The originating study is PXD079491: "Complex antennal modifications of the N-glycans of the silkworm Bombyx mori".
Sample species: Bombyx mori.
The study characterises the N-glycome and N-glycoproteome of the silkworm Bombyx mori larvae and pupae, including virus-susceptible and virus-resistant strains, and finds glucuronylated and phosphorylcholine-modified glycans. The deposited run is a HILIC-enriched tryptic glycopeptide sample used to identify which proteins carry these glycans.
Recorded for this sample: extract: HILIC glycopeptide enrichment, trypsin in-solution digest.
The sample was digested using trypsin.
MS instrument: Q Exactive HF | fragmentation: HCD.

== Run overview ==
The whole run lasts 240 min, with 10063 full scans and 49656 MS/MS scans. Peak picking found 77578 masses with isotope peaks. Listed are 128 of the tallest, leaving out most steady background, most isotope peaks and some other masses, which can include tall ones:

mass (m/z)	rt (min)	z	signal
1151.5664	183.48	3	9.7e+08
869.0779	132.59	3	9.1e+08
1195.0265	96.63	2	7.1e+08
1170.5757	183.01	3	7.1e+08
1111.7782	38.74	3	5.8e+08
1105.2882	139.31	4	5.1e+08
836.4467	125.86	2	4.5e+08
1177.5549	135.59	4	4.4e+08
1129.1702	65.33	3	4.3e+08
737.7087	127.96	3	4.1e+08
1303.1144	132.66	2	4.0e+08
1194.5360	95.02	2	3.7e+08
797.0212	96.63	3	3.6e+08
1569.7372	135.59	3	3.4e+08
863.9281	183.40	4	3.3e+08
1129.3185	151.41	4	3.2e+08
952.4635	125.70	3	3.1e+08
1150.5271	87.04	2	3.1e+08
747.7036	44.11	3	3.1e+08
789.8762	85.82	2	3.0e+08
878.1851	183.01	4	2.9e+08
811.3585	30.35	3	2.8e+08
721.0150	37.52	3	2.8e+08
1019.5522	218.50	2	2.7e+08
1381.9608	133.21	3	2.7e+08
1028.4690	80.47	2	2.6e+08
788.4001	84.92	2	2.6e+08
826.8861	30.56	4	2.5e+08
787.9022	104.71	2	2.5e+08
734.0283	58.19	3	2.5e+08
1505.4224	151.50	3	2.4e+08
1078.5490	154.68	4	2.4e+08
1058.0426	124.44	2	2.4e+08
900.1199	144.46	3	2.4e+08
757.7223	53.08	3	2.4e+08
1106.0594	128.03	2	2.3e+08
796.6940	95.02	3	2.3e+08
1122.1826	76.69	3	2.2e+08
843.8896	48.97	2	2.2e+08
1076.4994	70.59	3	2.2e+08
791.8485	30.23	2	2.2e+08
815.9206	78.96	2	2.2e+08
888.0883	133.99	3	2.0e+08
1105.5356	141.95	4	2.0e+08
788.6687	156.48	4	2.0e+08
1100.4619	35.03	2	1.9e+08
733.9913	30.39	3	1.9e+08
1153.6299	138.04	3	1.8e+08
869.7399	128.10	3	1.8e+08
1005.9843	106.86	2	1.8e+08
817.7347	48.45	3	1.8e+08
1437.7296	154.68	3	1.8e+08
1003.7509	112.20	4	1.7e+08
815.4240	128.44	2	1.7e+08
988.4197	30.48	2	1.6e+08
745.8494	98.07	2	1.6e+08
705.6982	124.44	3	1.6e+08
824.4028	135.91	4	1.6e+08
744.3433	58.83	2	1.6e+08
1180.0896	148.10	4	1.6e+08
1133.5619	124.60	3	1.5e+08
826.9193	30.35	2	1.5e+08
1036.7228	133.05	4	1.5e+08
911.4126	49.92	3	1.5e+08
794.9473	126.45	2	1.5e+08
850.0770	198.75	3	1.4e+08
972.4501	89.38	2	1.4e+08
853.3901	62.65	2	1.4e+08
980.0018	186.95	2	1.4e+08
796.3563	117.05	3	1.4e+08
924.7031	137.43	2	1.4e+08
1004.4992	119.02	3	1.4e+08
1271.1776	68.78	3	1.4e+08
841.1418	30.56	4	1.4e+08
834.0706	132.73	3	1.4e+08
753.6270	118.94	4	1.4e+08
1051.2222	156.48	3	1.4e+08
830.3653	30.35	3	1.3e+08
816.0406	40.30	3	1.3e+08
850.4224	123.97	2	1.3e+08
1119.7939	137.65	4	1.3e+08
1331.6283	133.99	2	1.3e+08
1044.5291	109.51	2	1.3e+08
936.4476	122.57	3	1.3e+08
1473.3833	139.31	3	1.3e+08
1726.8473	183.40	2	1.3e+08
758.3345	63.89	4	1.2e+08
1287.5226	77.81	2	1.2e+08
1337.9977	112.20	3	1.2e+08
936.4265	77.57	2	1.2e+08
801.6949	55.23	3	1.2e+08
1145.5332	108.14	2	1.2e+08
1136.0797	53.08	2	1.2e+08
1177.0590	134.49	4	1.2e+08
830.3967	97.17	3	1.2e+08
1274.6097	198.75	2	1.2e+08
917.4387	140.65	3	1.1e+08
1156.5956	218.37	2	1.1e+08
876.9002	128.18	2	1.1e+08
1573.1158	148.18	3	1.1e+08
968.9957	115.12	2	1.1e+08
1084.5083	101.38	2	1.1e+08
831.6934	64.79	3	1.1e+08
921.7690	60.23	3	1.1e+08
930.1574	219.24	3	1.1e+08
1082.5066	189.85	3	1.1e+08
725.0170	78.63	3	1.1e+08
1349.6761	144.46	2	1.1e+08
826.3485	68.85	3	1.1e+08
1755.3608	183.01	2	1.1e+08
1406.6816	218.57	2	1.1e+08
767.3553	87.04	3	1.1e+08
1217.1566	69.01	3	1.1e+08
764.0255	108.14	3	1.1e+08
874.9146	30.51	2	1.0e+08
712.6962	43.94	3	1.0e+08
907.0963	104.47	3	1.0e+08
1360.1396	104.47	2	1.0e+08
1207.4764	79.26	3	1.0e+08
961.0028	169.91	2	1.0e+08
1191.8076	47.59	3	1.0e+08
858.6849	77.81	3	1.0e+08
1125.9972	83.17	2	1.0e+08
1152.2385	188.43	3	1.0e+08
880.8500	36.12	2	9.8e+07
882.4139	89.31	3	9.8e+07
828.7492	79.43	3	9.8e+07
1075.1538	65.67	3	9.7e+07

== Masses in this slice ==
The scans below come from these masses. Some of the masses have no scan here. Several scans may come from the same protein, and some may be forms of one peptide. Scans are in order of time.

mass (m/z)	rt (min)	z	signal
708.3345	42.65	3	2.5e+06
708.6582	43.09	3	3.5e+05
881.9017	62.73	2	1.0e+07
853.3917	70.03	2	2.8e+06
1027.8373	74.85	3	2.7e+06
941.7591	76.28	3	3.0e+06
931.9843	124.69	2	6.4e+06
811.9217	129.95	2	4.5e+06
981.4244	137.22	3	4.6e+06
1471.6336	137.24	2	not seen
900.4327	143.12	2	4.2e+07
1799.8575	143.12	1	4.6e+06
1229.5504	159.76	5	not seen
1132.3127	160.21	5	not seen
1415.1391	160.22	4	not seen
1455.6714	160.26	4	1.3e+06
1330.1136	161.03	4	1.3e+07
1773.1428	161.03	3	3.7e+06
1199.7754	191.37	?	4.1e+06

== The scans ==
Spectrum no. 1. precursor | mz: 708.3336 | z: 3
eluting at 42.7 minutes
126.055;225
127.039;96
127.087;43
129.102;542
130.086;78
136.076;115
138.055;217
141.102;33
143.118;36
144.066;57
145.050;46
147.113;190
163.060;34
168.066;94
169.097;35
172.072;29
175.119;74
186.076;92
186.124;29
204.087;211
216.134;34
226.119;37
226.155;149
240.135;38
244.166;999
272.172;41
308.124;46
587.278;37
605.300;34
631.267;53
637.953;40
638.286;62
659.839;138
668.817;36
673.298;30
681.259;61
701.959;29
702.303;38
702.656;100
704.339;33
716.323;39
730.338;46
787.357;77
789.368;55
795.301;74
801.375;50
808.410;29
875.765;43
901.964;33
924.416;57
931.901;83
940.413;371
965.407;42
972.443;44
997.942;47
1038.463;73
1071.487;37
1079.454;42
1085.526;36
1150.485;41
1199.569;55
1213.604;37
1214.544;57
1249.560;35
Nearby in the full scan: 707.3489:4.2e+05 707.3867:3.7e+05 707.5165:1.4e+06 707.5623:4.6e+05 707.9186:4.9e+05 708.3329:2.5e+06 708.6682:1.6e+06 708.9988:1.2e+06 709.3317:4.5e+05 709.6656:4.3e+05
Possible sequences: {"KSENGDVANGINHAENNDPK": "near certain"}
Protein: Protein windpipe (A0A8R2GCI9)
Annotated peaks:
126.055;225 unknown
127.039;96 unknown
127.087;43 unknown
129.102;542 y1-H2O
130.086;78 y1-NH3
136.076;115 unknown
138.055;217 unknown
141.102;33 unknown
143.118;36 unknown
144.066;57 unknown
145.050;46 unknown
147.113;190 y1
163.060;34 unknown
168.066;94 unknown
169.097;35 unknown
172.072;29 internal-NG
175.119;74 unknown
186.076;92 unknown
186.124;29 unknown
204.087;211 unknown
216.134;34 b2
226.119;37 unknown
226.155;149 y2-H2O
240.135;38 unknown
244.166;999 y2
272.172;41 unknown
308.124;46 unknown
587.278;37 y5
605.300;34 unknown
631.267;53 b6
637.953;40 unknown
638.286;62 unknown
659.839;138 unknown
668.817;36 b13 2+
673.298;30 unknown
681.259;61 unknown
701.959;29 unknown
702.303;38 unknown
702.656;100 precursor-NH3 3+
704.339;33 b14 2+
716.323;39 y6
730.338;46 b7
787.357;77 y7
789.368;55 unknown
795.301;74 unknown
801.375;50 b8
808.410;29 unknown
875.765;43 unknown
901.964;33 unknown
924.416;57 y8
931.901;83 b18-NH3 2+
940.413;371 b18 2+
965.407;42 unknown
972.443;44 b10
997.942;47 y19 2+
1038.463;73 y9
1071.487;37 unknown
1079.454;42 unknown
1085.526;36 b11
1150.485;41 unknown
1199.569;55 b12
1213.604;37 unknown
1214.544;57 unknown
1249.560;35 unknown

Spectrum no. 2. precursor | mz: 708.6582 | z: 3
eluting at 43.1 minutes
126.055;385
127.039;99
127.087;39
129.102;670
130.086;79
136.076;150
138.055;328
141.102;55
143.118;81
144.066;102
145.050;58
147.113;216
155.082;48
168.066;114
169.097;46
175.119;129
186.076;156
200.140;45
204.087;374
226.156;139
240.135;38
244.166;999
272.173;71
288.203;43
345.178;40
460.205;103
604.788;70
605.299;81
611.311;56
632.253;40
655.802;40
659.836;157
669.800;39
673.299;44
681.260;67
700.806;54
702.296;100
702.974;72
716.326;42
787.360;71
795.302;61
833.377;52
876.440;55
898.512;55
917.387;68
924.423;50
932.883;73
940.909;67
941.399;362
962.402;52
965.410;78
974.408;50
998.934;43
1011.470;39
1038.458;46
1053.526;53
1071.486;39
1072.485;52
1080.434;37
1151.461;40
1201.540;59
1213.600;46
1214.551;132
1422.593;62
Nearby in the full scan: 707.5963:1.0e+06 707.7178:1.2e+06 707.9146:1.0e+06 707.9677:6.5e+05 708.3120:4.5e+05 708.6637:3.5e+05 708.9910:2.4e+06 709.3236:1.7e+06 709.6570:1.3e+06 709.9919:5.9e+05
Relative to scan 1, this peptide measures about 0.97 Da heavier. The peaks in common include scan 1's y1, y2, y6, y7, y8 and y9. Shifted by that mass, divided by the ion's charge: that scan's b6 to 632.25, b18 2+ to 940.91.
Possible sequences: {"KSEN[Deamidated]GDVANGINHAENNDPK": "likely", "KSENGDVAN[Deamidated]GINHAENNDPK": "long shot"}
Protein: Protein windpipe (A0A8R2GCI9)
Annotated peaks under the best match:
126.055;385 unknown
127.039;99 unknown
127.087;39 unknown
129.102;670 y1-H2O
130.086;79 y1-NH3
136.076;150 unknown
138.055;328 unknown
141.102;55 unknown
143.118;81 unknown
144.066;102 unknown
145.050;58 unknown
147.113;216 y1
155.082;48 unknown
168.066;114 unknown
169.097;46 unknown
175.119;129 unknown
186.076;156 unknown
200.140;45 unknown
204.087;374 unknown
226.156;139 y2-H2O
240.135;38 unknown
244.166;999 y2
272.173;71 unknown
288.203;43 unknown
345.178;40 b3
460.205;103 b4
604.788;70 y11 2+
605.299;81 unknown
611.311;56 unknown
632.253;40 b6
655.802;40 unknown
659.836;157 unknown
669.800;39 unknown
673.299;44 unknown
681.260;67 unknown
700.806;54 unknown
702.296;100 unknown
702.974;72 unknown
716.326;42 y6
787.360;71 y7
795.302;61 unknown
833.377;52 unknown
876.440;55 unknown
898.512;55 unknown
917.387;68 unknown
924.423;50 y8
932.883;73 unknown
940.909;67 b18 2+
941.399;362 unknown
962.402;52 unknown
965.410;78 unknown
974.408;50 unknown
998.934;43 unknown
1011.470;39 unknown
1038.458;46 y9
1053.526;53 unknown
1071.486;39 unknown
1072.485;52 unknown
1080.434;37 unknown
1151.461;40 unknown
1201.540;59 unknown
1213.600;46 unknown
1214.551;132 unknown
1422.593;62 unknown

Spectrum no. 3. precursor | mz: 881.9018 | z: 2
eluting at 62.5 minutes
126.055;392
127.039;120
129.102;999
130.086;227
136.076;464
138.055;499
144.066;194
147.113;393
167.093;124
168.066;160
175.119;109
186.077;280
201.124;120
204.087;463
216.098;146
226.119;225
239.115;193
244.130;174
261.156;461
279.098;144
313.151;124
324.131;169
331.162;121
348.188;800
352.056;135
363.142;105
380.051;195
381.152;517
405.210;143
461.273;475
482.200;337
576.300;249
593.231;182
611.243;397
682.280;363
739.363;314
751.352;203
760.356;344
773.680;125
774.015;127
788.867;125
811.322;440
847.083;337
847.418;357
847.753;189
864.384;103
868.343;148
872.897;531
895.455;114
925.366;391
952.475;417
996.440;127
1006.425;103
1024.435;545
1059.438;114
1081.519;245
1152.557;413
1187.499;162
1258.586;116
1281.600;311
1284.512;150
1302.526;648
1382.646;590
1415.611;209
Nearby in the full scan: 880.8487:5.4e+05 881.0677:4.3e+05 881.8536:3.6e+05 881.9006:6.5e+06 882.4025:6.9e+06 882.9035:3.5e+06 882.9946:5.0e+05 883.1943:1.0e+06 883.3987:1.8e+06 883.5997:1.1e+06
Possible sequences: {"[Carbamidomethyl]-GEHTEAEGGVYDISNK": "toss-up", "GEH[Carbamidomethyl]TEAEGGVYDISNK": "long shot"}
Protein: arginine kinase (AK, K4PWX1), if the peptide is right
Annotated peaks under the best match:
126.055;392 unknown
127.039;120 unknown
129.102;999 y1-H2O
130.086;227 y1-NH3
136.076;464 imm Y
138.055;499 unknown
144.066;194 unknown
147.113;393 y1
167.093;124 unknown
168.066;160 unknown
175.119;109 unknown
186.077;280 unknown
201.124;120 internal-IS
204.087;463 unknown
216.098;146 a2
226.119;225 unknown
239.115;193 internal-HT
244.130;174 y2-NH3
261.156;461 y2
279.098;144 internal-YD
313.151;124 unknown
324.131;169 unknown
331.162;121 y3-NH3
348.188;800 y3
352.056;135 unknown
363.142;105 b3-H2O
380.051;195 unknown
381.152;517 b3
405.210;143 unknown
461.273;475 y4
482.200;337 b4
576.300;249 y5
593.231;182 b5-H2O
611.243;397 b5
682.280;363 b6
739.363;314 y6
751.352;203 y14-H2O 2+
760.356;344 y14 2+
773.680;125 unknown
774.015;127 unknown
788.867;125 unknown
811.322;440 b7
847.083;337 unknown
847.418;357 unknown
847.753;189 unknown
864.384;103 unknown
868.343;148 b8
872.897;531 precursor-H2O 2+
895.455;114 y8
925.366;391 b9
952.475;417 y9
996.440;127 a10
1006.425;103 b10-H2O
1024.435;545 b10
1059.438;114 unknown
1081.519;245 y10
1152.557;413 y11
1187.499;162 b11
1258.586;116 unknown
1281.600;311 y12
1284.512;150 b12-H2O
1302.526;648 b12
1382.646;590 y13
1415.611;209 b13

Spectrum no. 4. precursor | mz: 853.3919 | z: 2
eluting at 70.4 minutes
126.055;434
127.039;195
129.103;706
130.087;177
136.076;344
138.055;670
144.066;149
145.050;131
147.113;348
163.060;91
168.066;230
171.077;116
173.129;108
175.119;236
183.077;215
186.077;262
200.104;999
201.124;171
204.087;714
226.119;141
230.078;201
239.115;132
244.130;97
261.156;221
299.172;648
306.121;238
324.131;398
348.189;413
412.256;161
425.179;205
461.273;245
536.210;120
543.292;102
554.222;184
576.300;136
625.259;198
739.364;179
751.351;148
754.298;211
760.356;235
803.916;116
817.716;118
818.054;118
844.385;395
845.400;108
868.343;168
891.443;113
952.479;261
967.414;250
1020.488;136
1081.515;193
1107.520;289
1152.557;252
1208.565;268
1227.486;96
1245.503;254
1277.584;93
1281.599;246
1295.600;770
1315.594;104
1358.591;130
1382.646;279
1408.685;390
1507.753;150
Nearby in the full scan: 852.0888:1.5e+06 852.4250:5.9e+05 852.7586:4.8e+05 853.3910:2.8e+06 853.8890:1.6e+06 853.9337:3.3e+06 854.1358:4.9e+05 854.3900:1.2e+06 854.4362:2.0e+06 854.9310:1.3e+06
Possible sequences: {"GEHTEAEGGVYDISNK": "near certain"}
Protein: arginine kinase (AK, K4PWX1)
Annotated peaks:
126.055;434 unknown
127.039;195 unknown
129.103;706 y1-H2O
130.087;177 y1-NH3
136.076;344 imm Y
138.055;670 unknown
144.066;149 unknown
145.050;131 unknown
147.113;348 y1
163.060;91 unknown
168.066;230 unknown
171.077;116 unknown
173.129;108 internal-IS-CO
175.119;236 unknown
183.077;215 unknown
186.077;262 unknown
200.104;999 unknown
201.124;171 internal-IS
204.087;714 unknown
226.119;141 unknown
230.078;201 unknown
239.115;132 internal-HT
244.130;97 y2-NH3
261.156;221 y2
299.172;648 unknown
306.121;238 b3-H2O
324.131;398 b3
348.189;413 y3
412.256;161 unknown
425.179;205 b4
461.273;245 y4
536.210;120 b5-H2O
543.292;102 unknown
554.222;184 b5
576.300;136 y5
625.259;198 b6
739.364;179 y6
751.351;148 y14-H2O 2+
754.298;211 b7
760.356;235 y14 2+
803.916;116 unknown
817.716;118 unknown
818.054;118 unknown
844.385;395 precursor-H2O 2+
845.400;108 unknown
868.343;168 b9
891.443;113 unknown
952.479;261 y9
967.414;250 b10
1020.488;136 unknown
1081.515;193 y10
1107.520;289 unknown
1152.557;252 y11
1208.565;268 unknown
1227.486;96 b12-H2O
1245.503;254 b12
1277.584;93 unknown
1281.599;246 y12
1295.600;770 unknown
1315.594;104 unknown
1358.591;130 b13
1382.646;279 y13
1408.685;390 unknown
1507.753;150 unknown
Likely also present: AQVISTSEENDTSVVK, charge 2, m/z 853.94; its peaks: b2 200.10, b3 299.17, b4 412.26, y8 891.44, y9 1020.49, y10 1107.52, y11 1208.57, y12 1295.60, y13 1408.69, y14 1507.75

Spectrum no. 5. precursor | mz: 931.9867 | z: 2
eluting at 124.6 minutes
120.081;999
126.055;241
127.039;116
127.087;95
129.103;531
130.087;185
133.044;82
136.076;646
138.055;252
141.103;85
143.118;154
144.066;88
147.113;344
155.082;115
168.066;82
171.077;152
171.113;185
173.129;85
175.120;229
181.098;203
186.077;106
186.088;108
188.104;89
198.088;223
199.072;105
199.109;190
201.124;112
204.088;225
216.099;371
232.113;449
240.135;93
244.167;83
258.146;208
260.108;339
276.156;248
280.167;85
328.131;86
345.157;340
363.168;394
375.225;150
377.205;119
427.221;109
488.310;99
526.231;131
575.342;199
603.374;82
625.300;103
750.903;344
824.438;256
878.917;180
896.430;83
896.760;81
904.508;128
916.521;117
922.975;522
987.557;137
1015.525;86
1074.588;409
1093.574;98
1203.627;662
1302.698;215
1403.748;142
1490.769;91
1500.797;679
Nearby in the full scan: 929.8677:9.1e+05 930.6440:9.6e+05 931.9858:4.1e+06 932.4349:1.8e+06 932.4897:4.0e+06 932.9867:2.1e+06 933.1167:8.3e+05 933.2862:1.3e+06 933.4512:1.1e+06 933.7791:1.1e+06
Possible sequences: {"QSFPTVESANNLSLVEK": "near certain"}
Protein: 27 kDa glycoprotein (Q8T113)
Annotated peaks:
120.081;999 imm F
126.055;241 unknown
127.039;116 unknown
127.087;95 unknown
129.103;531 y1-H2O
130.087;185 y1-NH3
133.044;82 unknown
136.076;646 unknown
138.055;252 unknown
141.103;85 unknown
143.118;154 unknown
144.066;88 unknown
147.113;344 y1
155.082;115 unknown
168.066;82 unknown
171.077;152 unknown
171.113;185 internal-PT-CO
173.129;85 internal-TV-CO
175.120;229 unknown
181.098;203 internal-PT-H2O
186.077;106 unknown
186.088;108 internal-AN
188.104;89 a2
198.088;223 b2-H2O
199.072;105 b2-NH3
199.109;190 internal-PT
201.124;112 internal-TV
204.088;225 unknown
216.099;371 b2
232.113;449 unknown
240.135;93 unknown
244.167;83 unknown
258.146;208 y2-H2O
260.108;339 unknown
276.156;248 y2
280.167;85 unknown
328.131;86 unknown
345.157;340 b3-H2O
363.168;394 b3
375.225;150 y3
377.205;119 unknown
427.221;109 internal-PTVE
488.310;99 y4
526.231;131 unknown
575.342;199 y5
603.374;82 unknown
625.300;103 unknown
750.903;344 y14 2+
824.438;256 y15 2+
878.917;180 unknown
896.430;83 unknown
896.760;81 unknown
904.508;128 unknown
916.521;117 y8
922.975;522 precursor-H2O 2+
987.557;137 y9
1015.525;86 unknown
1074.588;409 y10
1093.574;98 unknown
1203.627;662 y11
1302.698;215 y12
1403.748;142 y13
1490.769;91 unknown
1500.797;679 y14

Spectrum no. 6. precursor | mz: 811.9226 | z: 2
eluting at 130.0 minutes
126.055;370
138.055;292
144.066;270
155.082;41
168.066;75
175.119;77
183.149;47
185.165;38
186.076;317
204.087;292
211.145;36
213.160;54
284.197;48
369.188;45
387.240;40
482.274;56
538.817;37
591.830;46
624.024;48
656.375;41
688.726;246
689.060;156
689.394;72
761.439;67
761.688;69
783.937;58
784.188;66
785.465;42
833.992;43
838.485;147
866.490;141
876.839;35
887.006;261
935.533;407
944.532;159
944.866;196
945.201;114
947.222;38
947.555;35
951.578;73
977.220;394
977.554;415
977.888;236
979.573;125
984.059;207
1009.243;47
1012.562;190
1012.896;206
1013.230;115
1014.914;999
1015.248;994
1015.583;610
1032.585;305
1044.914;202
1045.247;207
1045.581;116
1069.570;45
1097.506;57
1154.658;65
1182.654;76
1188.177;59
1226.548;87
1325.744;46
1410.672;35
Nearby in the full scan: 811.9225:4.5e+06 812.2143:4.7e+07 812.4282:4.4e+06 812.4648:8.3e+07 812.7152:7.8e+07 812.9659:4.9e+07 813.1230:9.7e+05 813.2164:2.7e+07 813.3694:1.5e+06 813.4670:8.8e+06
Possible sequences: {"VLAIEC[Carbamidomethyl]SNIVDYAR": "very likely"}
Protein: type I protein arginine methyltransferase (A0A8R2ALF4)
Annotated peaks:
126.055;370 unknown
138.055;292 unknown
144.066;270 unknown
155.082;41 unknown
168.066;75 unknown
175.119;77 y1
183.149;47 unknown
185.165;38 a2
186.076;317 unknown
204.087;292 unknown
211.145;36 unknown
213.160;54 b2
284.197;48 b3
369.188;45 unknown
387.240;40 unknown
482.274;56 unknown
538.817;37 unknown
591.830;46 unknown
624.024;48 unknown
656.375;41 unknown
688.726;246 unknown
689.060;156 unknown
689.394;72 unknown
761.439;67 unknown
761.688;69 unknown
783.937;58 unknown
784.188;66 unknown
785.465;42 unknown
833.992;43 unknown
838.485;147 unknown
866.490;141 unknown
876.839;35 unknown
887.006;261 unknown
935.533;407 unknown
944.532;159 unknown
944.866;196 unknown
945.201;114 unknown
947.222;38 unknown
947.555;35 unknown
951.578;73 unknown
977.220;394 unknown
977.554;415 unknown
977.888;236 unknown
979.573;125 unknown
984.059;207 unknown
1009.243;47 unknown
1012.562;190 unknown
1012.896;206 unknown
1013.230;115 unknown
1014.914;999 unknown
1015.248;994 unknown
1015.583;610 unknown
1032.585;305 unknown
1044.914;202 unknown
1045.247;207 unknown
1045.581;116 unknown
1069.570;45 unknown
1097.506;57 y9
1154.658;65 unknown
1182.654;76 unknown
1188.177;59 unknown
1226.548;87 y10
1325.744;46 unknown
1410.672;35 y12

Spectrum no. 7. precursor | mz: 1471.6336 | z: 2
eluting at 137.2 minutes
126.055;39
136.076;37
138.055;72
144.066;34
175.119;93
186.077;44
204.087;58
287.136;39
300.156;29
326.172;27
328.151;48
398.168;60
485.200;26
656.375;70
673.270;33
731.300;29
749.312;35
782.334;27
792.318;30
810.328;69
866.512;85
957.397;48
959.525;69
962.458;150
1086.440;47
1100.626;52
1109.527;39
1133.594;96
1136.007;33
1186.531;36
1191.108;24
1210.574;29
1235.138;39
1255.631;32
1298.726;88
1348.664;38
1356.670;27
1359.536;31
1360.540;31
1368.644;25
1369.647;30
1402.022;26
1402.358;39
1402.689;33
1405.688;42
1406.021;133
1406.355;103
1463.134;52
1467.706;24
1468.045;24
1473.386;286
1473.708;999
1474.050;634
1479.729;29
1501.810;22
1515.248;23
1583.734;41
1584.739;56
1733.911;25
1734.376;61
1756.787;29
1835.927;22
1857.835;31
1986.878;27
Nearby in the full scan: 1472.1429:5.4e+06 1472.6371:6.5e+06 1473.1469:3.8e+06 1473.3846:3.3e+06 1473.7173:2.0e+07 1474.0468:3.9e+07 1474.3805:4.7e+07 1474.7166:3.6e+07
Possible sequences: {"[Acetyl]-GDIEDTHFETGDSGASATFPMQC[Carbamidomethyl]SALR": "very likely"}
Protein: Eukaryotic translation initiation factor 5A (eIF5A, Q4F863)
Annotated peaks:
126.055;39 unknown
136.076;37 unknown
138.055;72 unknown
144.066;34 unknown
175.119;93 y1
186.077;44 unknown
204.087;58 unknown
287.136;39 unknown
300.156;29 a3
326.172;27 unknown
328.151;48 b3
398.168;60 unknown
485.200;26 unknown
656.375;70 unknown
673.270;33 b6
731.300;29 unknown
749.312;35 unknown
782.334;27 a7
792.318;30 b7-H2O
810.328;69 b7
866.512;85 unknown
957.397;48 b8
959.525;69 unknown
962.458;150 y8
1086.440;47 b9
1100.626;52 unknown
1109.527;39 y9
1133.594;96 unknown
1136.007;33 unknown
1186.531;36 unknown
1191.108;24 unknown
1210.574;29 y10
1235.138;39 unknown
1255.631;32 unknown
1298.726;88 unknown
1348.664;38 unknown
1356.670;27 unknown
1359.536;31 b12
1360.540;31 b12 M+1
1368.644;25 y12
1369.647;30 y12 M+1
1402.022;26 unknown
1402.358;39 unknown
1402.689;33 unknown
1405.688;42 unknown
1406.021;133 unknown
1406.355;103 unknown
1463.134;52 precursor-NH3 2+
1467.706;24 unknown
1468.045;24 unknown
1473.386;286 unknown
1473.708;999 unknown
1474.050;634 unknown
1479.729;29 unknown
1501.810;22 unknown
1515.248;23 unknown
1583.734;41 y15
1584.739;56 y15 M+1
1733.911;25 unknown
1734.376;61 unknown
1756.787;29 unknown
1835.927;22 unknown
1857.835;31 unknown
1986.878;27 unknown

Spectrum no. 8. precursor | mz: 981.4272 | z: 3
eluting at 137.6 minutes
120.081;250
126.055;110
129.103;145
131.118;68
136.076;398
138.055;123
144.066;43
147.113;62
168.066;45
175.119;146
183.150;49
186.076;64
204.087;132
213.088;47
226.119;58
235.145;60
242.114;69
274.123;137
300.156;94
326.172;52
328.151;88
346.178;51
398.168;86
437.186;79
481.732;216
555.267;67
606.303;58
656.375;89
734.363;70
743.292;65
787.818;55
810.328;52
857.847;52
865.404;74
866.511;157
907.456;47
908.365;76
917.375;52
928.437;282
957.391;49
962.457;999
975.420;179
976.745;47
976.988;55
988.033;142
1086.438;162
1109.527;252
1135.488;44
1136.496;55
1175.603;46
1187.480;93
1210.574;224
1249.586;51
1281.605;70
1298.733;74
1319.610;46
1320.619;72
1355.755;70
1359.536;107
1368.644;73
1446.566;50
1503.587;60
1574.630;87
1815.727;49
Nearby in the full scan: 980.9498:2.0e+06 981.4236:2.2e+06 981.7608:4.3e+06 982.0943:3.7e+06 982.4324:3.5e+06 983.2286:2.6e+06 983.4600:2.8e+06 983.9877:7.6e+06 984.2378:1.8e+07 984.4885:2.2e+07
The same neutral mass as scan 7, in a different charge state and at about the same time. The peaks in common include scan 7's b8, b9, b12, y1, y8, y9, y10 and y12.
Possible sequences: {"[Acetyl]-GDIEDTHFETGDSGASATFPMQC[Carbamidomethyl]SALR": "near certain"}
Protein: Eukaryotic translation initiation factor 5A (eIF5A, Q4F863)
Annotated peaks:
120.081;250 imm F
126.055;110 unknown
129.103;145 unknown
131.118;68 unknown
136.076;398 unknown
138.055;123 unknown
144.066;43 unknown
147.113;62 unknown
168.066;45 unknown
175.119;146 y1
183.150;49 unknown
186.076;64 unknown
204.087;132 unknown
213.088;47 unknown
226.119;58 unknown
235.145;60 unknown
242.114;69 unknown
274.123;137 unknown
300.156;94 a3
326.172;52 unknown
328.151;88 b3
346.178;51 internal-TFP
398.168;86 unknown
437.186;79 unknown
481.732;216 y8 2+
555.267;67 y9 2+
606.303;58 y5
656.375;89 unknown
734.363;70 y6
743.292;65 b14-H2O 2+
787.818;55 b15 2+
810.328;52 b7
857.847;52 b17-H2O 2+
865.404;74 y7
866.511;157 unknown
907.456;47 unknown
908.365;76 b18-H2O 2+
917.375;52 b18 2+
928.437;282 unknown
957.391;49 b8
962.457;999 y8
975.420;179 precursor-H2O 3+
976.745;47 unknown
976.988;55 unknown
988.033;142 unknown
1086.438;162 b9
1109.527;252 y9
1135.488;44 unknown
1136.496;55 unknown
1175.603;46 unknown
1187.480;93 b10
1210.574;224 y10
1249.586;51 unknown
1281.605;70 y11
1298.733;74 unknown
1319.610;46 unknown
1320.619;72 unknown
1355.755;70 unknown
1359.536;107 b12
1368.644;73 y12
1446.566;50 b13
1503.587;60 b14
1574.630;87 b15
1815.727;49 b18-H2O

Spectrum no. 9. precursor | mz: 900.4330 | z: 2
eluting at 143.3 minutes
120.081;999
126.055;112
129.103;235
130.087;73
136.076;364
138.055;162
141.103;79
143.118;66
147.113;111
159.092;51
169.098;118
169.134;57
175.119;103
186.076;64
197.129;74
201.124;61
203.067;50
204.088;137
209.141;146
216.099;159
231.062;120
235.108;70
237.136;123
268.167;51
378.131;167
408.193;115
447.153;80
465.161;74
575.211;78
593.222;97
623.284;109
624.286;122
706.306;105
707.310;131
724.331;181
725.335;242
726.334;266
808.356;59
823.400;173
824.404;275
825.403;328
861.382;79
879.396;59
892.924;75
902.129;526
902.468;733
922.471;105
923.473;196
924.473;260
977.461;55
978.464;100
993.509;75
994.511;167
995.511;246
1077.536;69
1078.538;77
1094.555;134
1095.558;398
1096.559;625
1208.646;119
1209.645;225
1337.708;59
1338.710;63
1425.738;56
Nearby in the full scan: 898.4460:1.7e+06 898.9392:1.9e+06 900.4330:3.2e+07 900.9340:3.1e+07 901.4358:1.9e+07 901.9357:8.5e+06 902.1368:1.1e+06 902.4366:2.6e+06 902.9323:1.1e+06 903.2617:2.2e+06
Possible sequences: {"DDFSQITAVVTSQC[Carbamidomethyl]TK": "near certain"}
Protein: 27 kDa glycoprotein (Q8T113)
Annotated peaks:
120.081;999 imm F
126.055;112 unknown
129.103;235 y1-H2O
130.087;73 y1-NH3
136.076;364 unknown
138.055;162 unknown
141.103;79 unknown
143.118;66 unknown
147.113;111 y1
159.092;51 unknown
169.098;118 unknown
169.134;57 unknown
175.119;103 unknown
186.076;64 unknown
197.129;74 unknown
201.124;61 unknown
203.067;50 a2
204.088;137 unknown
209.141;146 unknown
216.099;159 unknown
231.062;120 b2
235.108;70 unknown
237.136;123 unknown
268.167;51 unknown
378.131;167 b3
408.193;115 y3
447.153;80 b4-H2O
465.161;74 b4
575.211;78 b5-H2O
593.222;97 b5
623.284;109 y5
624.286;122 unknown
706.306;105 b6
707.310;131 y6-NH3
724.331;181 y6
725.335;242 unknown
726.334;266 unknown
808.356;59 unknown
823.400;173 y7
824.404;275 unknown
825.403;328 unknown
861.382;79 unknown
879.396;59 unknown
892.924;75 unknown
902.129;526 unknown
902.468;733 unknown
922.471;105 y8
923.473;196 unknown
924.473;260 unknown
977.461;55 b9
978.464;100 unknown
993.509;75 y9
994.511;167 unknown
995.511;246 unknown
1077.536;69 y10-NH3
1078.538;77 y10-NH3 M+1
1094.555;134 y10
1095.558;398 unknown
1096.559;625 unknown
1208.646;119 unknown
1209.645;225 unknown
1337.708;59 unknown
1338.710;63 unknown
1425.738;56 unknown

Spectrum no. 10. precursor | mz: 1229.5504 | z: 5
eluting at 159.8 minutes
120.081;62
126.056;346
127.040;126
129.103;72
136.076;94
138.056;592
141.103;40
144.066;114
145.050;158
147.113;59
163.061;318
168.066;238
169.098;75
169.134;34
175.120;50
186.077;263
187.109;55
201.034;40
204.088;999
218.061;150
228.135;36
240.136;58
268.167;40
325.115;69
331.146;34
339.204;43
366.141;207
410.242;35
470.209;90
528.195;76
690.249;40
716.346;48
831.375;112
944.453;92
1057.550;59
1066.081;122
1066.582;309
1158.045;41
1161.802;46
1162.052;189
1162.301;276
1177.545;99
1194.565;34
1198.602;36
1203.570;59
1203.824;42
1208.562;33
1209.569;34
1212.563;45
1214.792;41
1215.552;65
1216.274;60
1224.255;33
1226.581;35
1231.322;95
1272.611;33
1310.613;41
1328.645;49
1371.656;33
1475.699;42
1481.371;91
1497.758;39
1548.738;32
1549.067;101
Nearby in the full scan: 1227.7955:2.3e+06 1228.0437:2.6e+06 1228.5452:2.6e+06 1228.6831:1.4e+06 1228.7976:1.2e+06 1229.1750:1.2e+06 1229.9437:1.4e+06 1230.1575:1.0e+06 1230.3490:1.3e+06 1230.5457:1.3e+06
Possible sequences: {"GC[Carbamidomethyl]ISSVLQGVRPC[Carbamidomethyl]VGNEYANHINDAQNSTNQLIDFVC[Carbamidomethyl]YK carrying about 1703 Da of N-glycan of unsettled composition": "very likely"}
Protein: 27 kDa glycoprotein (Q8T113)
Annotated peaks:
120.081;62 imm F
126.056;346 unknown
127.040;126 unknown
129.103;72 y1-H2O
136.076;94 imm Y
138.056;592 HexNAc fragment
141.103;40 unknown
144.066;114 HexNAc fragment
145.050;158 unknown
147.113;59 y1
163.061;318 unknown
168.066;238 HexNAc-2H2O
169.098;75 internal-SV-H2O
169.134;34 unknown
175.120;50 unknown
186.077;263 HexNAc-H2O
187.109;55 internal-SV
201.034;40 unknown
204.088;999 HexNAc
218.061;150 b2
228.135;36 internal-IN
240.136;58 unknown
268.167;40 unknown
325.115;69 unknown
331.146;34 b3
339.204;43 unknown
366.141;207 HexHexNAc
410.242;35 unknown
470.209;90 y3
528.195;76 Hex2HexNAc
690.249;40 unknown
716.346;48 y5
831.375;112 y6
944.453;92 y7
1057.550;59 y8
1066.081;122 unknown
1066.582;309 unknown
1158.045;41 unknown
1161.802;46 Y1 4+
1162.052;189 Y1 4+ M+1
1162.301;276 Y1 4+ M+2
1177.545;99 unknown
1194.565;34 unknown
1198.602;36 unknown
1203.570;59 unknown
1203.824;42 unknown
1208.562;33 unknown
1209.569;34 unknown
1212.563;45 Y2 4+
1214.792;41 unknown
1215.552;65 unknown
1216.274;60 unknown
1224.255;33 unknown
1226.581;35 unknown
1231.322;95 unknown
1272.611;33 unknown
1310.613;41 unknown
1328.645;49 unknown
1371.656;33 unknown
1475.699;42 unknown
1481.371;91 unknown
1497.758;39 unknown
1548.738;32 Y1 3+
1549.067;101 Y1 3+ M+1

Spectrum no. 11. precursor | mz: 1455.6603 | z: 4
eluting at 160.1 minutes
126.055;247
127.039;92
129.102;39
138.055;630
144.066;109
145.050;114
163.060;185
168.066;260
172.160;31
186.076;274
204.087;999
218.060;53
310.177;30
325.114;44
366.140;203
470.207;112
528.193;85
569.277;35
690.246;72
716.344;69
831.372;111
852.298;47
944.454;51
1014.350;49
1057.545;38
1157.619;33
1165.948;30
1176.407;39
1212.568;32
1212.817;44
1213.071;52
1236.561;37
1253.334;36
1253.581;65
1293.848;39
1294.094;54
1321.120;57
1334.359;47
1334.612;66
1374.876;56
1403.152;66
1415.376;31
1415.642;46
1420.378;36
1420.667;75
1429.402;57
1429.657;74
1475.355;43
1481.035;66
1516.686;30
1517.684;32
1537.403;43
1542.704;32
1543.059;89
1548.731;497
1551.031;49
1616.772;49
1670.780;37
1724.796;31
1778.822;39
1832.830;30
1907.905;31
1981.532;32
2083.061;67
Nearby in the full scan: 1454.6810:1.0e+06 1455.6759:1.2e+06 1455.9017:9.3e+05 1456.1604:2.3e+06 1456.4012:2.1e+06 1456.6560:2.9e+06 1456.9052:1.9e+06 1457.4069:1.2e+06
Possible sequences: {"GC[Carbamidomethyl]ISSVLQGVRPC[Carbamidomethyl]VGNEYANHINDAQNSTNQLIDFVC[Carbamidomethyl]YK carrying about 1379 Da of N-glycan of unsettled composition": "very likely"}
Protein: 27 kDa glycoprotein (Q8T113)
Annotated peaks:
126.055;247 unknown
127.039;92 unknown
129.102;39 y1-H2O
138.055;630 HexNAc fragment
144.066;109 HexNAc fragment
145.050;114 unknown
163.060;185 unknown
168.066;260 HexNAc-2H2O
172.160;31 unknown
186.076;274 HexNAc-H2O
204.087;999 HexNAc
218.060;53 b2
310.177;30 y2
325.114;44 unknown
366.140;203 HexHexNAc
470.207;112 y3
528.193;85 Hex2HexNAc
569.277;35 y4
690.246;72 unknown
716.344;69 y5
831.372;111 y6
852.298;47 unknown
944.454;51 y7
1014.350;49 unknown
1057.545;38 y8
1157.619;33 b11
1165.948;30 unknown
1176.407;39 unknown
1212.568;32 Y2 4+
1212.817;44 Y2 4+ M+1
1213.071;52 Y2 4+ M+2
1236.561;37 unknown
1253.334;36 unknown
1253.581;65 unknown
1293.848;39 unknown
1294.094;54 unknown
1321.120;57 b24 2+
1334.359;47 unknown
1334.612;66 unknown
1374.876;56 unknown
1403.152;66 unknown
1415.376;31 unknown
1415.642;46 unknown
1420.378;36 unknown
1420.667;75 b26 2+
1429.402;57 unknown
1429.657;74 unknown
1475.355;43 unknown
1481.035;66 Y0 3+
1516.686;30 unknown
1517.684;32 unknown
1537.403;43 unknown
1542.704;32 unknown
1543.059;89 unknown
1548.731;497 Y1 3+
1551.031;49 unknown
1616.772;49 unknown
1670.780;37 unknown
1724.796;31 unknown
1778.822;39 unknown
1832.830;30 unknown
1907.905;31 unknown
1981.532;32 unknown
2083.061;67 unknown

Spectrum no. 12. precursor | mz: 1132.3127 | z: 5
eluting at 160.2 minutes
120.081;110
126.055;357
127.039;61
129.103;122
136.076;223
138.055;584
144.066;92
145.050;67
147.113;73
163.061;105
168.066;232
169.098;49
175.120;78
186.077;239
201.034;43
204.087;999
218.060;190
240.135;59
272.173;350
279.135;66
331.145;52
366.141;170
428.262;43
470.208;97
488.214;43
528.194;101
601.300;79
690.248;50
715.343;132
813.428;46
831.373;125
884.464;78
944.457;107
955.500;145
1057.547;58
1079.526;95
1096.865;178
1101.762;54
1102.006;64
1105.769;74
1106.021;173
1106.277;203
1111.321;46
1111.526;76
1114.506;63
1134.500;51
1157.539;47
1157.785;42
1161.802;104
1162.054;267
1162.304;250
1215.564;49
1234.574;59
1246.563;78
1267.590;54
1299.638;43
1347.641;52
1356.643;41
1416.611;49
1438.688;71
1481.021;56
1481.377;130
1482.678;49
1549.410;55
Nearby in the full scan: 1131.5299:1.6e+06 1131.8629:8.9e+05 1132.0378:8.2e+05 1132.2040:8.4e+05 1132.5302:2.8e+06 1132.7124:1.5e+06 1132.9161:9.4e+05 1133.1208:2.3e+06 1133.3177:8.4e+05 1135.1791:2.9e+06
Possible sequences: no reliable match

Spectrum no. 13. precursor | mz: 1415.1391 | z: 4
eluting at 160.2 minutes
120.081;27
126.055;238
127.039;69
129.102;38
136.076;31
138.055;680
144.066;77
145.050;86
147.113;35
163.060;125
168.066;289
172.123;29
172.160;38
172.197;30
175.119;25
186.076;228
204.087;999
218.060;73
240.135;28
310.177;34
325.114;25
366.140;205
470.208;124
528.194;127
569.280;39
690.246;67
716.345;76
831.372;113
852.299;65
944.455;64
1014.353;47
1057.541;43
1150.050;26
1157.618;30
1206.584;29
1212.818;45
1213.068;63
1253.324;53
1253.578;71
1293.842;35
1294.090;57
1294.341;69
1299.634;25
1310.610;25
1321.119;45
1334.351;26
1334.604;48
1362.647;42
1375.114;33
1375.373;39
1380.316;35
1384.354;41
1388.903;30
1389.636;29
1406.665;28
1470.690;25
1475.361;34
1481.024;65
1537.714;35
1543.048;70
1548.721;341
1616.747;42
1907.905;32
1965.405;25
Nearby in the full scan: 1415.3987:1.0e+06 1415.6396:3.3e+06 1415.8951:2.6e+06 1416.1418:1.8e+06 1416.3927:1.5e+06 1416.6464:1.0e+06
Possible sequences: {"GC[Carbamidomethyl]ISSVLQGVRPC[Carbamidomethyl]VGNEYANHINDAQN[Glycan:HexNAc2Hex5]STNQLIDFVC[Carbamidomethyl]YK": "very likely"}
Protein: 27 kDa glycoprotein (Q8T113)
Annotated peaks:
120.081;27 imm F
126.055;238 unknown
127.039;69 unknown
129.102;38 y1-H2O
136.076;31 imm Y
138.055;680 HexNAc fragment
144.066;77 HexNAc fragment
145.050;86 unknown
147.113;35 y1
163.060;125 unknown
168.066;289 HexNAc-2H2O
172.123;29 unknown
172.160;38 unknown
172.197;30 unknown
175.119;25 unknown
186.076;228 HexNAc-H2O
204.087;999 HexNAc
218.060;73 b2
240.135;28 unknown
310.177;34 y2
325.114;25 unknown
366.140;205 HexHexNAc
470.208;124 y3
528.194;127 Hex2HexNAc
569.280;39 y4
690.246;67 unknown
716.345;76 y5
831.372;113 y6
852.299;65 unknown
944.455;64 y7
1014.353;47 unknown
1057.541;43 y8
1150.050;26 b21 2+
1157.618;30 b11
1206.584;29 b22 2+
1212.818;45 unknown
1213.068;63 unknown
1253.324;53 unknown
1253.578;71 unknown
1293.842;35 unknown
1294.090;57 unknown
1294.341;69 unknown
1299.634;25 y10
1310.610;25 unknown
1321.119;45 b24 2+
1334.351;26 unknown
1334.604;48 unknown
1362.647;42 unknown
1375.114;33 unknown
1375.373;39 unknown
1380.316;35 unknown
1384.354;41 unknown
1388.903;30 unknown
1389.636;29 unknown
1406.665;28 unknown
1470.690;25 y12-NH3
1475.361;34 unknown
1481.024;65 Y0 3+
1537.714;35 unknown
1543.048;70 unknown
1548.721;341 Y1 3+
1616.747;42 unknown
1907.905;32 unknown
1965.405;25 unknown

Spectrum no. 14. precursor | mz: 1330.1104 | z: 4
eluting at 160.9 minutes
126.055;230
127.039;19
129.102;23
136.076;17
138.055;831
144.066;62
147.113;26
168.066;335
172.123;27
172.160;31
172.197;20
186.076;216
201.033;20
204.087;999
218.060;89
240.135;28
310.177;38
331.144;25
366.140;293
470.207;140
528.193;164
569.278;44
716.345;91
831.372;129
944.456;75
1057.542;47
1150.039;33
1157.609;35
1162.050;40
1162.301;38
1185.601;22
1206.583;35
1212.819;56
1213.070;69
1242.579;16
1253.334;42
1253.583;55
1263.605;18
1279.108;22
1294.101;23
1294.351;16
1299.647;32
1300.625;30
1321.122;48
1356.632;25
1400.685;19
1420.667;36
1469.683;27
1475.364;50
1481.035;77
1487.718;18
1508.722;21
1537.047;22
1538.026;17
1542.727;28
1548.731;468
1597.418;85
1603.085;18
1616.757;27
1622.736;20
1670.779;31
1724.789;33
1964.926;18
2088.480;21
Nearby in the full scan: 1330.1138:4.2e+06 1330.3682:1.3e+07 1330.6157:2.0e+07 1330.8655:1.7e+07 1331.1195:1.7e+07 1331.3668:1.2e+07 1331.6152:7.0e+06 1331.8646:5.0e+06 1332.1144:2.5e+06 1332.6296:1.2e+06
Possible sequences: {"GC[Carbamidomethyl]ISSVLQGVRPC[Carbamidomethyl]VGNEYANHINDAQN[Glycan:HexNAc2Hex2Fuc1]STNQLIDFVC[Carbamidomethyl]YK": "very likely"}
Protein: 27 kDa glycoprotein (Q8T113)
Annotated peaks:
126.055;230 unknown
127.039;19 unknown
129.102;23 y1-H2O
136.076;17 imm Y
138.055;831 HexNAc fragment
144.066;62 HexNAc fragment
147.113;26 y1
168.066;335 HexNAc-2H2O
172.123;27 unknown
172.160;31 unknown
172.197;20 unknown
186.076;216 HexNAc-H2O
201.033;20 unknown
204.087;999 HexNAc
218.060;89 b2
240.135;28 unknown
310.177;38 y2
331.144;25 b3
366.140;293 HexHexNAc
470.207;140 y3
528.193;164 Hex2HexNAc
569.278;44 y4
716.345;91 y5
831.372;129 y6
944.456;75 y7
1057.542;47 y8
1150.039;33 b21 2+
1157.609;35 b11
1162.050;40 unknown
1162.301;38 unknown
1185.601;22 y9
1206.583;35 b22 2+
1212.819;56 unknown
1213.070;69 unknown
1242.579;16 b34 3+
1253.334;42 unknown
1253.583;55 unknown
1263.605;18 b23 2+
1279.108;22 unknown
1294.101;23 unknown
1294.351;16 unknown
1299.647;32 y10
1300.625;30 unknown
1321.122;48 b24 2+
1356.632;25 b25 2+
1400.685;19 y11
1420.667;36 b26 2+
1469.683;27 unknown
1475.364;50 unknown
1481.035;77 Y0 3+
1487.718;18 y12
1508.722;21 unknown
1537.047;22 unknown
1538.026;17 unknown
1542.727;28 unknown
1548.731;468 Y1 3+
1597.418;85 Y1+Fuc 3+
1603.085;18 unknown
1616.757;27 unknown
1622.736;20 unknown
1670.779;31 unknown
1724.789;33 unknown
1964.926;18 unknown
2088.480;21 unknown

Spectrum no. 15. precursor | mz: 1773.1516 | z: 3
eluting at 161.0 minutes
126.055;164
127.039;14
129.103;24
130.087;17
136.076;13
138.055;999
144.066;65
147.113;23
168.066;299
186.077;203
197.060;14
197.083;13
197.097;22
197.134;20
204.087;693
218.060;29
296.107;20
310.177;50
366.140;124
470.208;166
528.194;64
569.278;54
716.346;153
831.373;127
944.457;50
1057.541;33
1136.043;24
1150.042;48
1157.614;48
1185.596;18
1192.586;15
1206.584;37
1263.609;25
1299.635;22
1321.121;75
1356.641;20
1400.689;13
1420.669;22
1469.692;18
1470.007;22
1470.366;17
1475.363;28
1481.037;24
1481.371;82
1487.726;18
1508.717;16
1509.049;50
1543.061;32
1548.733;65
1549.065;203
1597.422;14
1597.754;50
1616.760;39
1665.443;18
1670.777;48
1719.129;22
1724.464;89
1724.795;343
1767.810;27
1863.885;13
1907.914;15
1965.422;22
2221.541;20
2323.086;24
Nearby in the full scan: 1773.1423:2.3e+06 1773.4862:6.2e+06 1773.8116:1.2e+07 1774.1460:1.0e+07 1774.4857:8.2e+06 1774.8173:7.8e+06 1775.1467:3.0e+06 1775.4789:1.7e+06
Possible sequences: {"GC[Carbamidomethyl]ISSVLQGVRPC[Carbamidomethyl]VGNEYANHINDAQNSTNQLIDFVC[Carbamidomethyl]YK with an N-glycan of about 876 Da, composition not settled": "very likely"}
Protein: 27 kDa glycoprotein (Q8T113)
Annotated peaks:
126.055;164 unknown
127.039;14 unknown
129.103;24 y1-H2O
130.087;17 y1-NH3
136.076;13 imm Y
138.055;999 HexNAc fragment
144.066;65 HexNAc fragment
147.113;23 y1
168.066;299 HexNAc-2H2O
186.077;203 HexNAc-H2O
197.060;14 unknown
197.083;13 unknown
197.097;22 unknown
197.134;20 unknown
204.087;693 HexNAc
218.060;29 b2
296.107;20 unknown
310.177;50 y2
366.140;124 HexHexNAc
470.208;166 y3
528.194;64 Hex2HexNAc
569.278;54 y4
716.346;153 y5
831.373;127 y6
944.457;50 y7
1057.541;33 y8
1136.043;24 unknown
1150.042;48 b21 2+
1157.614;48 b11
1185.596;18 y9
1192.586;15 unknown
1206.584;37 b22 2+
1263.609;25 b23 2+
1299.635;22 y10
1321.121;75 b24 2+
1356.641;20 b25 2+
1400.689;13 y11
1420.669;22 b26 2+
1469.692;18 unknown
1470.007;22 unknown
1470.366;17 unknown
1475.363;28 unknown
1481.037;24 Y0 3+
1481.371;82 Y0 3+ M+1
1487.726;18 y12
1508.717;16 unknown
1509.049;50 unknown
1543.061;32 unknown
1548.733;65 Y1 3+
1549.065;203 Y1 3+ M+1
1597.422;14 Y1+Fuc 3+
1597.754;50 Y1+Fuc 3+ M+1
1616.760;39 unknown
1665.443;18 unknown
1670.777;48 unknown
1719.129;22 unknown
1724.464;89 Y4 3+
1724.795;343 Y4 3+ M+1
1767.810;27 unknown
1863.885;13 unknown
1907.914;15 unknown
1965.422;22 unknown
2221.541;20 unknown
2323.086;24 unknown

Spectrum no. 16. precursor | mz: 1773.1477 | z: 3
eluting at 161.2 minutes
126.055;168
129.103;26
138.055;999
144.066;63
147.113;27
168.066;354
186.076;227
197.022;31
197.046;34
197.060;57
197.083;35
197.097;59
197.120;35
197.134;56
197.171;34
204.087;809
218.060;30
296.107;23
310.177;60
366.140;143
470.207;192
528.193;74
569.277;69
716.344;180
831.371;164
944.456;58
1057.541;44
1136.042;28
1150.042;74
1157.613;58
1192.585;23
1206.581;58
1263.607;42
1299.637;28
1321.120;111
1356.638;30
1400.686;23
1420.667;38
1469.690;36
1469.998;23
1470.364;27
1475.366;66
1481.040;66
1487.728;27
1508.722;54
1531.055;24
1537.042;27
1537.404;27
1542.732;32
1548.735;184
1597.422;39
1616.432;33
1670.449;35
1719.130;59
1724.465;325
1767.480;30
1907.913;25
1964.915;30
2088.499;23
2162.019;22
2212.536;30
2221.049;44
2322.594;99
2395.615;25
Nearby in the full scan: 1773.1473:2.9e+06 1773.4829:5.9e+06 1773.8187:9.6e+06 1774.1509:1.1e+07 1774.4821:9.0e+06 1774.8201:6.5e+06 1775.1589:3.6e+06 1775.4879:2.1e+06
Possible sequences: {"GC[Carbamidomethyl]ISSVLQGVRPC[Carbamidomethyl]VGNEYANHINDAQNSTNQLIDFVC[Carbamidomethyl]YK carrying about 876 Da of N-glycan of unsettled composition": "very likely"}
Protein: 27 kDa glycoprotein (Q8T113)
Annotated peaks:
126.055;168 unknown
129.103;26 y1-H2O
138.055;999 HexNAc fragment
144.066;63 HexNAc fragment
147.113;27 y1
168.066;354 HexNAc-2H2O
186.076;227 HexNAc-H2O
197.022;31 unknown
197.046;34 unknown
197.060;57 unknown
197.083;35 unknown
197.097;59 unknown
197.120;35 unknown
197.134;56 unknown
197.171;34 unknown
204.087;809 HexNAc
218.060;30 b2
296.107;23 unknown
310.177;60 y2
366.140;143 HexHexNAc
470.207;192 y3
528.193;74 Hex2HexNAc
569.277;69 y4
716.344;180 y5
831.371;164 y6
944.456;58 y7
1057.541;44 y8
1136.042;28 unknown
1150.042;74 b21 2+
1157.613;58 b11
1192.585;23 unknown
1206.581;58 b22 2+
1263.607;42 b23 2+
1299.637;28 y10
1321.120;111 b24 2+
1356.638;30 b25 2+
1400.686;23 y11
1420.667;38 b26 2+
1469.690;36 unknown
1469.998;23 unknown
1470.364;27 unknown
1475.366;66 unknown
1481.040;66 Y0 3+
1487.728;27 y12
1508.722;54 unknown
1531.055;24 unknown
1537.042;27 unknown
1537.404;27 unknown
1542.732;32 unknown
1548.735;184 Y1 3+
1597.422;39 Y1+Fuc 3+
1616.432;33 Y2 3+
1670.449;35 Y3 3+
1719.130;59 unknown
1724.465;325 Y4 3+
1767.480;30 unknown
1907.913;25 unknown
1964.915;30 unknown
2088.499;23 unknown
2162.019;22 b20
2212.536;30 unknown
2221.049;44 Y0 2+
2322.594;99 Y1 2+
2395.615;25 Y1+Fuc 2+

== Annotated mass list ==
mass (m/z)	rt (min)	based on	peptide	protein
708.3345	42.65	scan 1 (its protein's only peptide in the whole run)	KSENGDVANGINHAENNDPK	Protein windpipe (A0A8R2GCI9) (rests on one peptide)
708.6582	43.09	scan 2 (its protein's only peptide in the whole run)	KSEN[Deamidated]GDVANGINHAENNDPK (site uncertain)	Protein windpipe (A0A8R2GCI9) (rests on one peptide)
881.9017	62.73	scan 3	[Carbamidomethyl]-GEHTEAEGGVYDISNK (uncertain)	arginine kinase (K4PWX1), if the peptide is right
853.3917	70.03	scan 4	GEHTEAEGGVYDISNK	arginine kinase (K4PWX1)
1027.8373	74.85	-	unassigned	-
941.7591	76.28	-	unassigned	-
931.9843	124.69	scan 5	QSFPTVESANNLSLVEK	27 kDa glycoprotein (Q8T113)
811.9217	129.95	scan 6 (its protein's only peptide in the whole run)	VLAIEC[Carbamidomethyl]SNIVDYAR	type I protein arginine methyltransferase (A0A8R2ALF4) (rests on one peptide)
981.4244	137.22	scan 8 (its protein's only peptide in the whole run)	[Acetyl]-GDIEDTHFETGDSGASATFPMQC[Carbamidomethyl]SALR	eIF5A (rests on one peptide)
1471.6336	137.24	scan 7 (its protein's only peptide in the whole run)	[Acetyl]-GDIEDTHFETGDSGASATFPMQC[Carbamidomethyl]SALR	eIF5A (rests on one peptide)
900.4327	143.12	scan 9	DDFSQITAVVTSQC[Carbamidomethyl]TK	27 kDa glycoprotein (Q8T113)
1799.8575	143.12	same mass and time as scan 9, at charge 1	DDFSQITAVVTSQC[Carbamidomethyl]TK	27 kDa glycoprotein (Q8T113)
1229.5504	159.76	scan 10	GC[Carbamidomethyl]ISSVLQGVRPC[Carbamidomethyl]VGNEYANHINDAQNSTNQLIDFVC[Carbamidomethyl]YK carrying about 1703 Da of N-glycan of unsettled composition	27 kDa glycoprotein (Q8T113)
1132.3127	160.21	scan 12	unassigned	-
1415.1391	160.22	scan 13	GC[Carbamidomethyl]ISSVLQGVRPC[Carbamidomethyl]VGNEYANHINDAQN[Glycan:HexNAc2Hex5]STNQLIDFVC[Carbamidomethyl]YK	27 kDa glycoprotein (Q8T113)
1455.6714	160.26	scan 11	GC[Carbamidomethyl]ISSVLQGVRPC[Carbamidomethyl]VGNEYANHINDAQNSTNQLIDFVC[Carbamidomethyl]YK plus an N-glycan near 1379 Da; its composition is open	27 kDa glycoprotein (Q8T113)
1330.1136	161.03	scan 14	GC[Carbamidomethyl]ISSVLQGVRPC[Carbamidomethyl]VGNEYANHINDAQN[Glycan:HexNAc2Hex2Fuc1]STNQLIDFVC[Carbamidomethyl]YK	27 kDa glycoprotein (Q8T113)
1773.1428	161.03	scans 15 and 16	GC[Carbamidomethyl]ISSVLQGVRPC[Carbamidomethyl]VGNEYANHINDAQNSTNQLIDFVC[Carbamidomethyl]YK carrying about 876 Da of N-glycan of unsettled composition	27 kDa glycoprotein (Q8T113)
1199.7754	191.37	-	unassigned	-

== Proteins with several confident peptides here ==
- Scans 5, 9, 10, 11, 13, 14, 15 and 16: 3 peptides of 27 kDa glycoprotein (Q8T113). These scans cover residues 18-33, 92-130 and 163-179 of its 227 residues.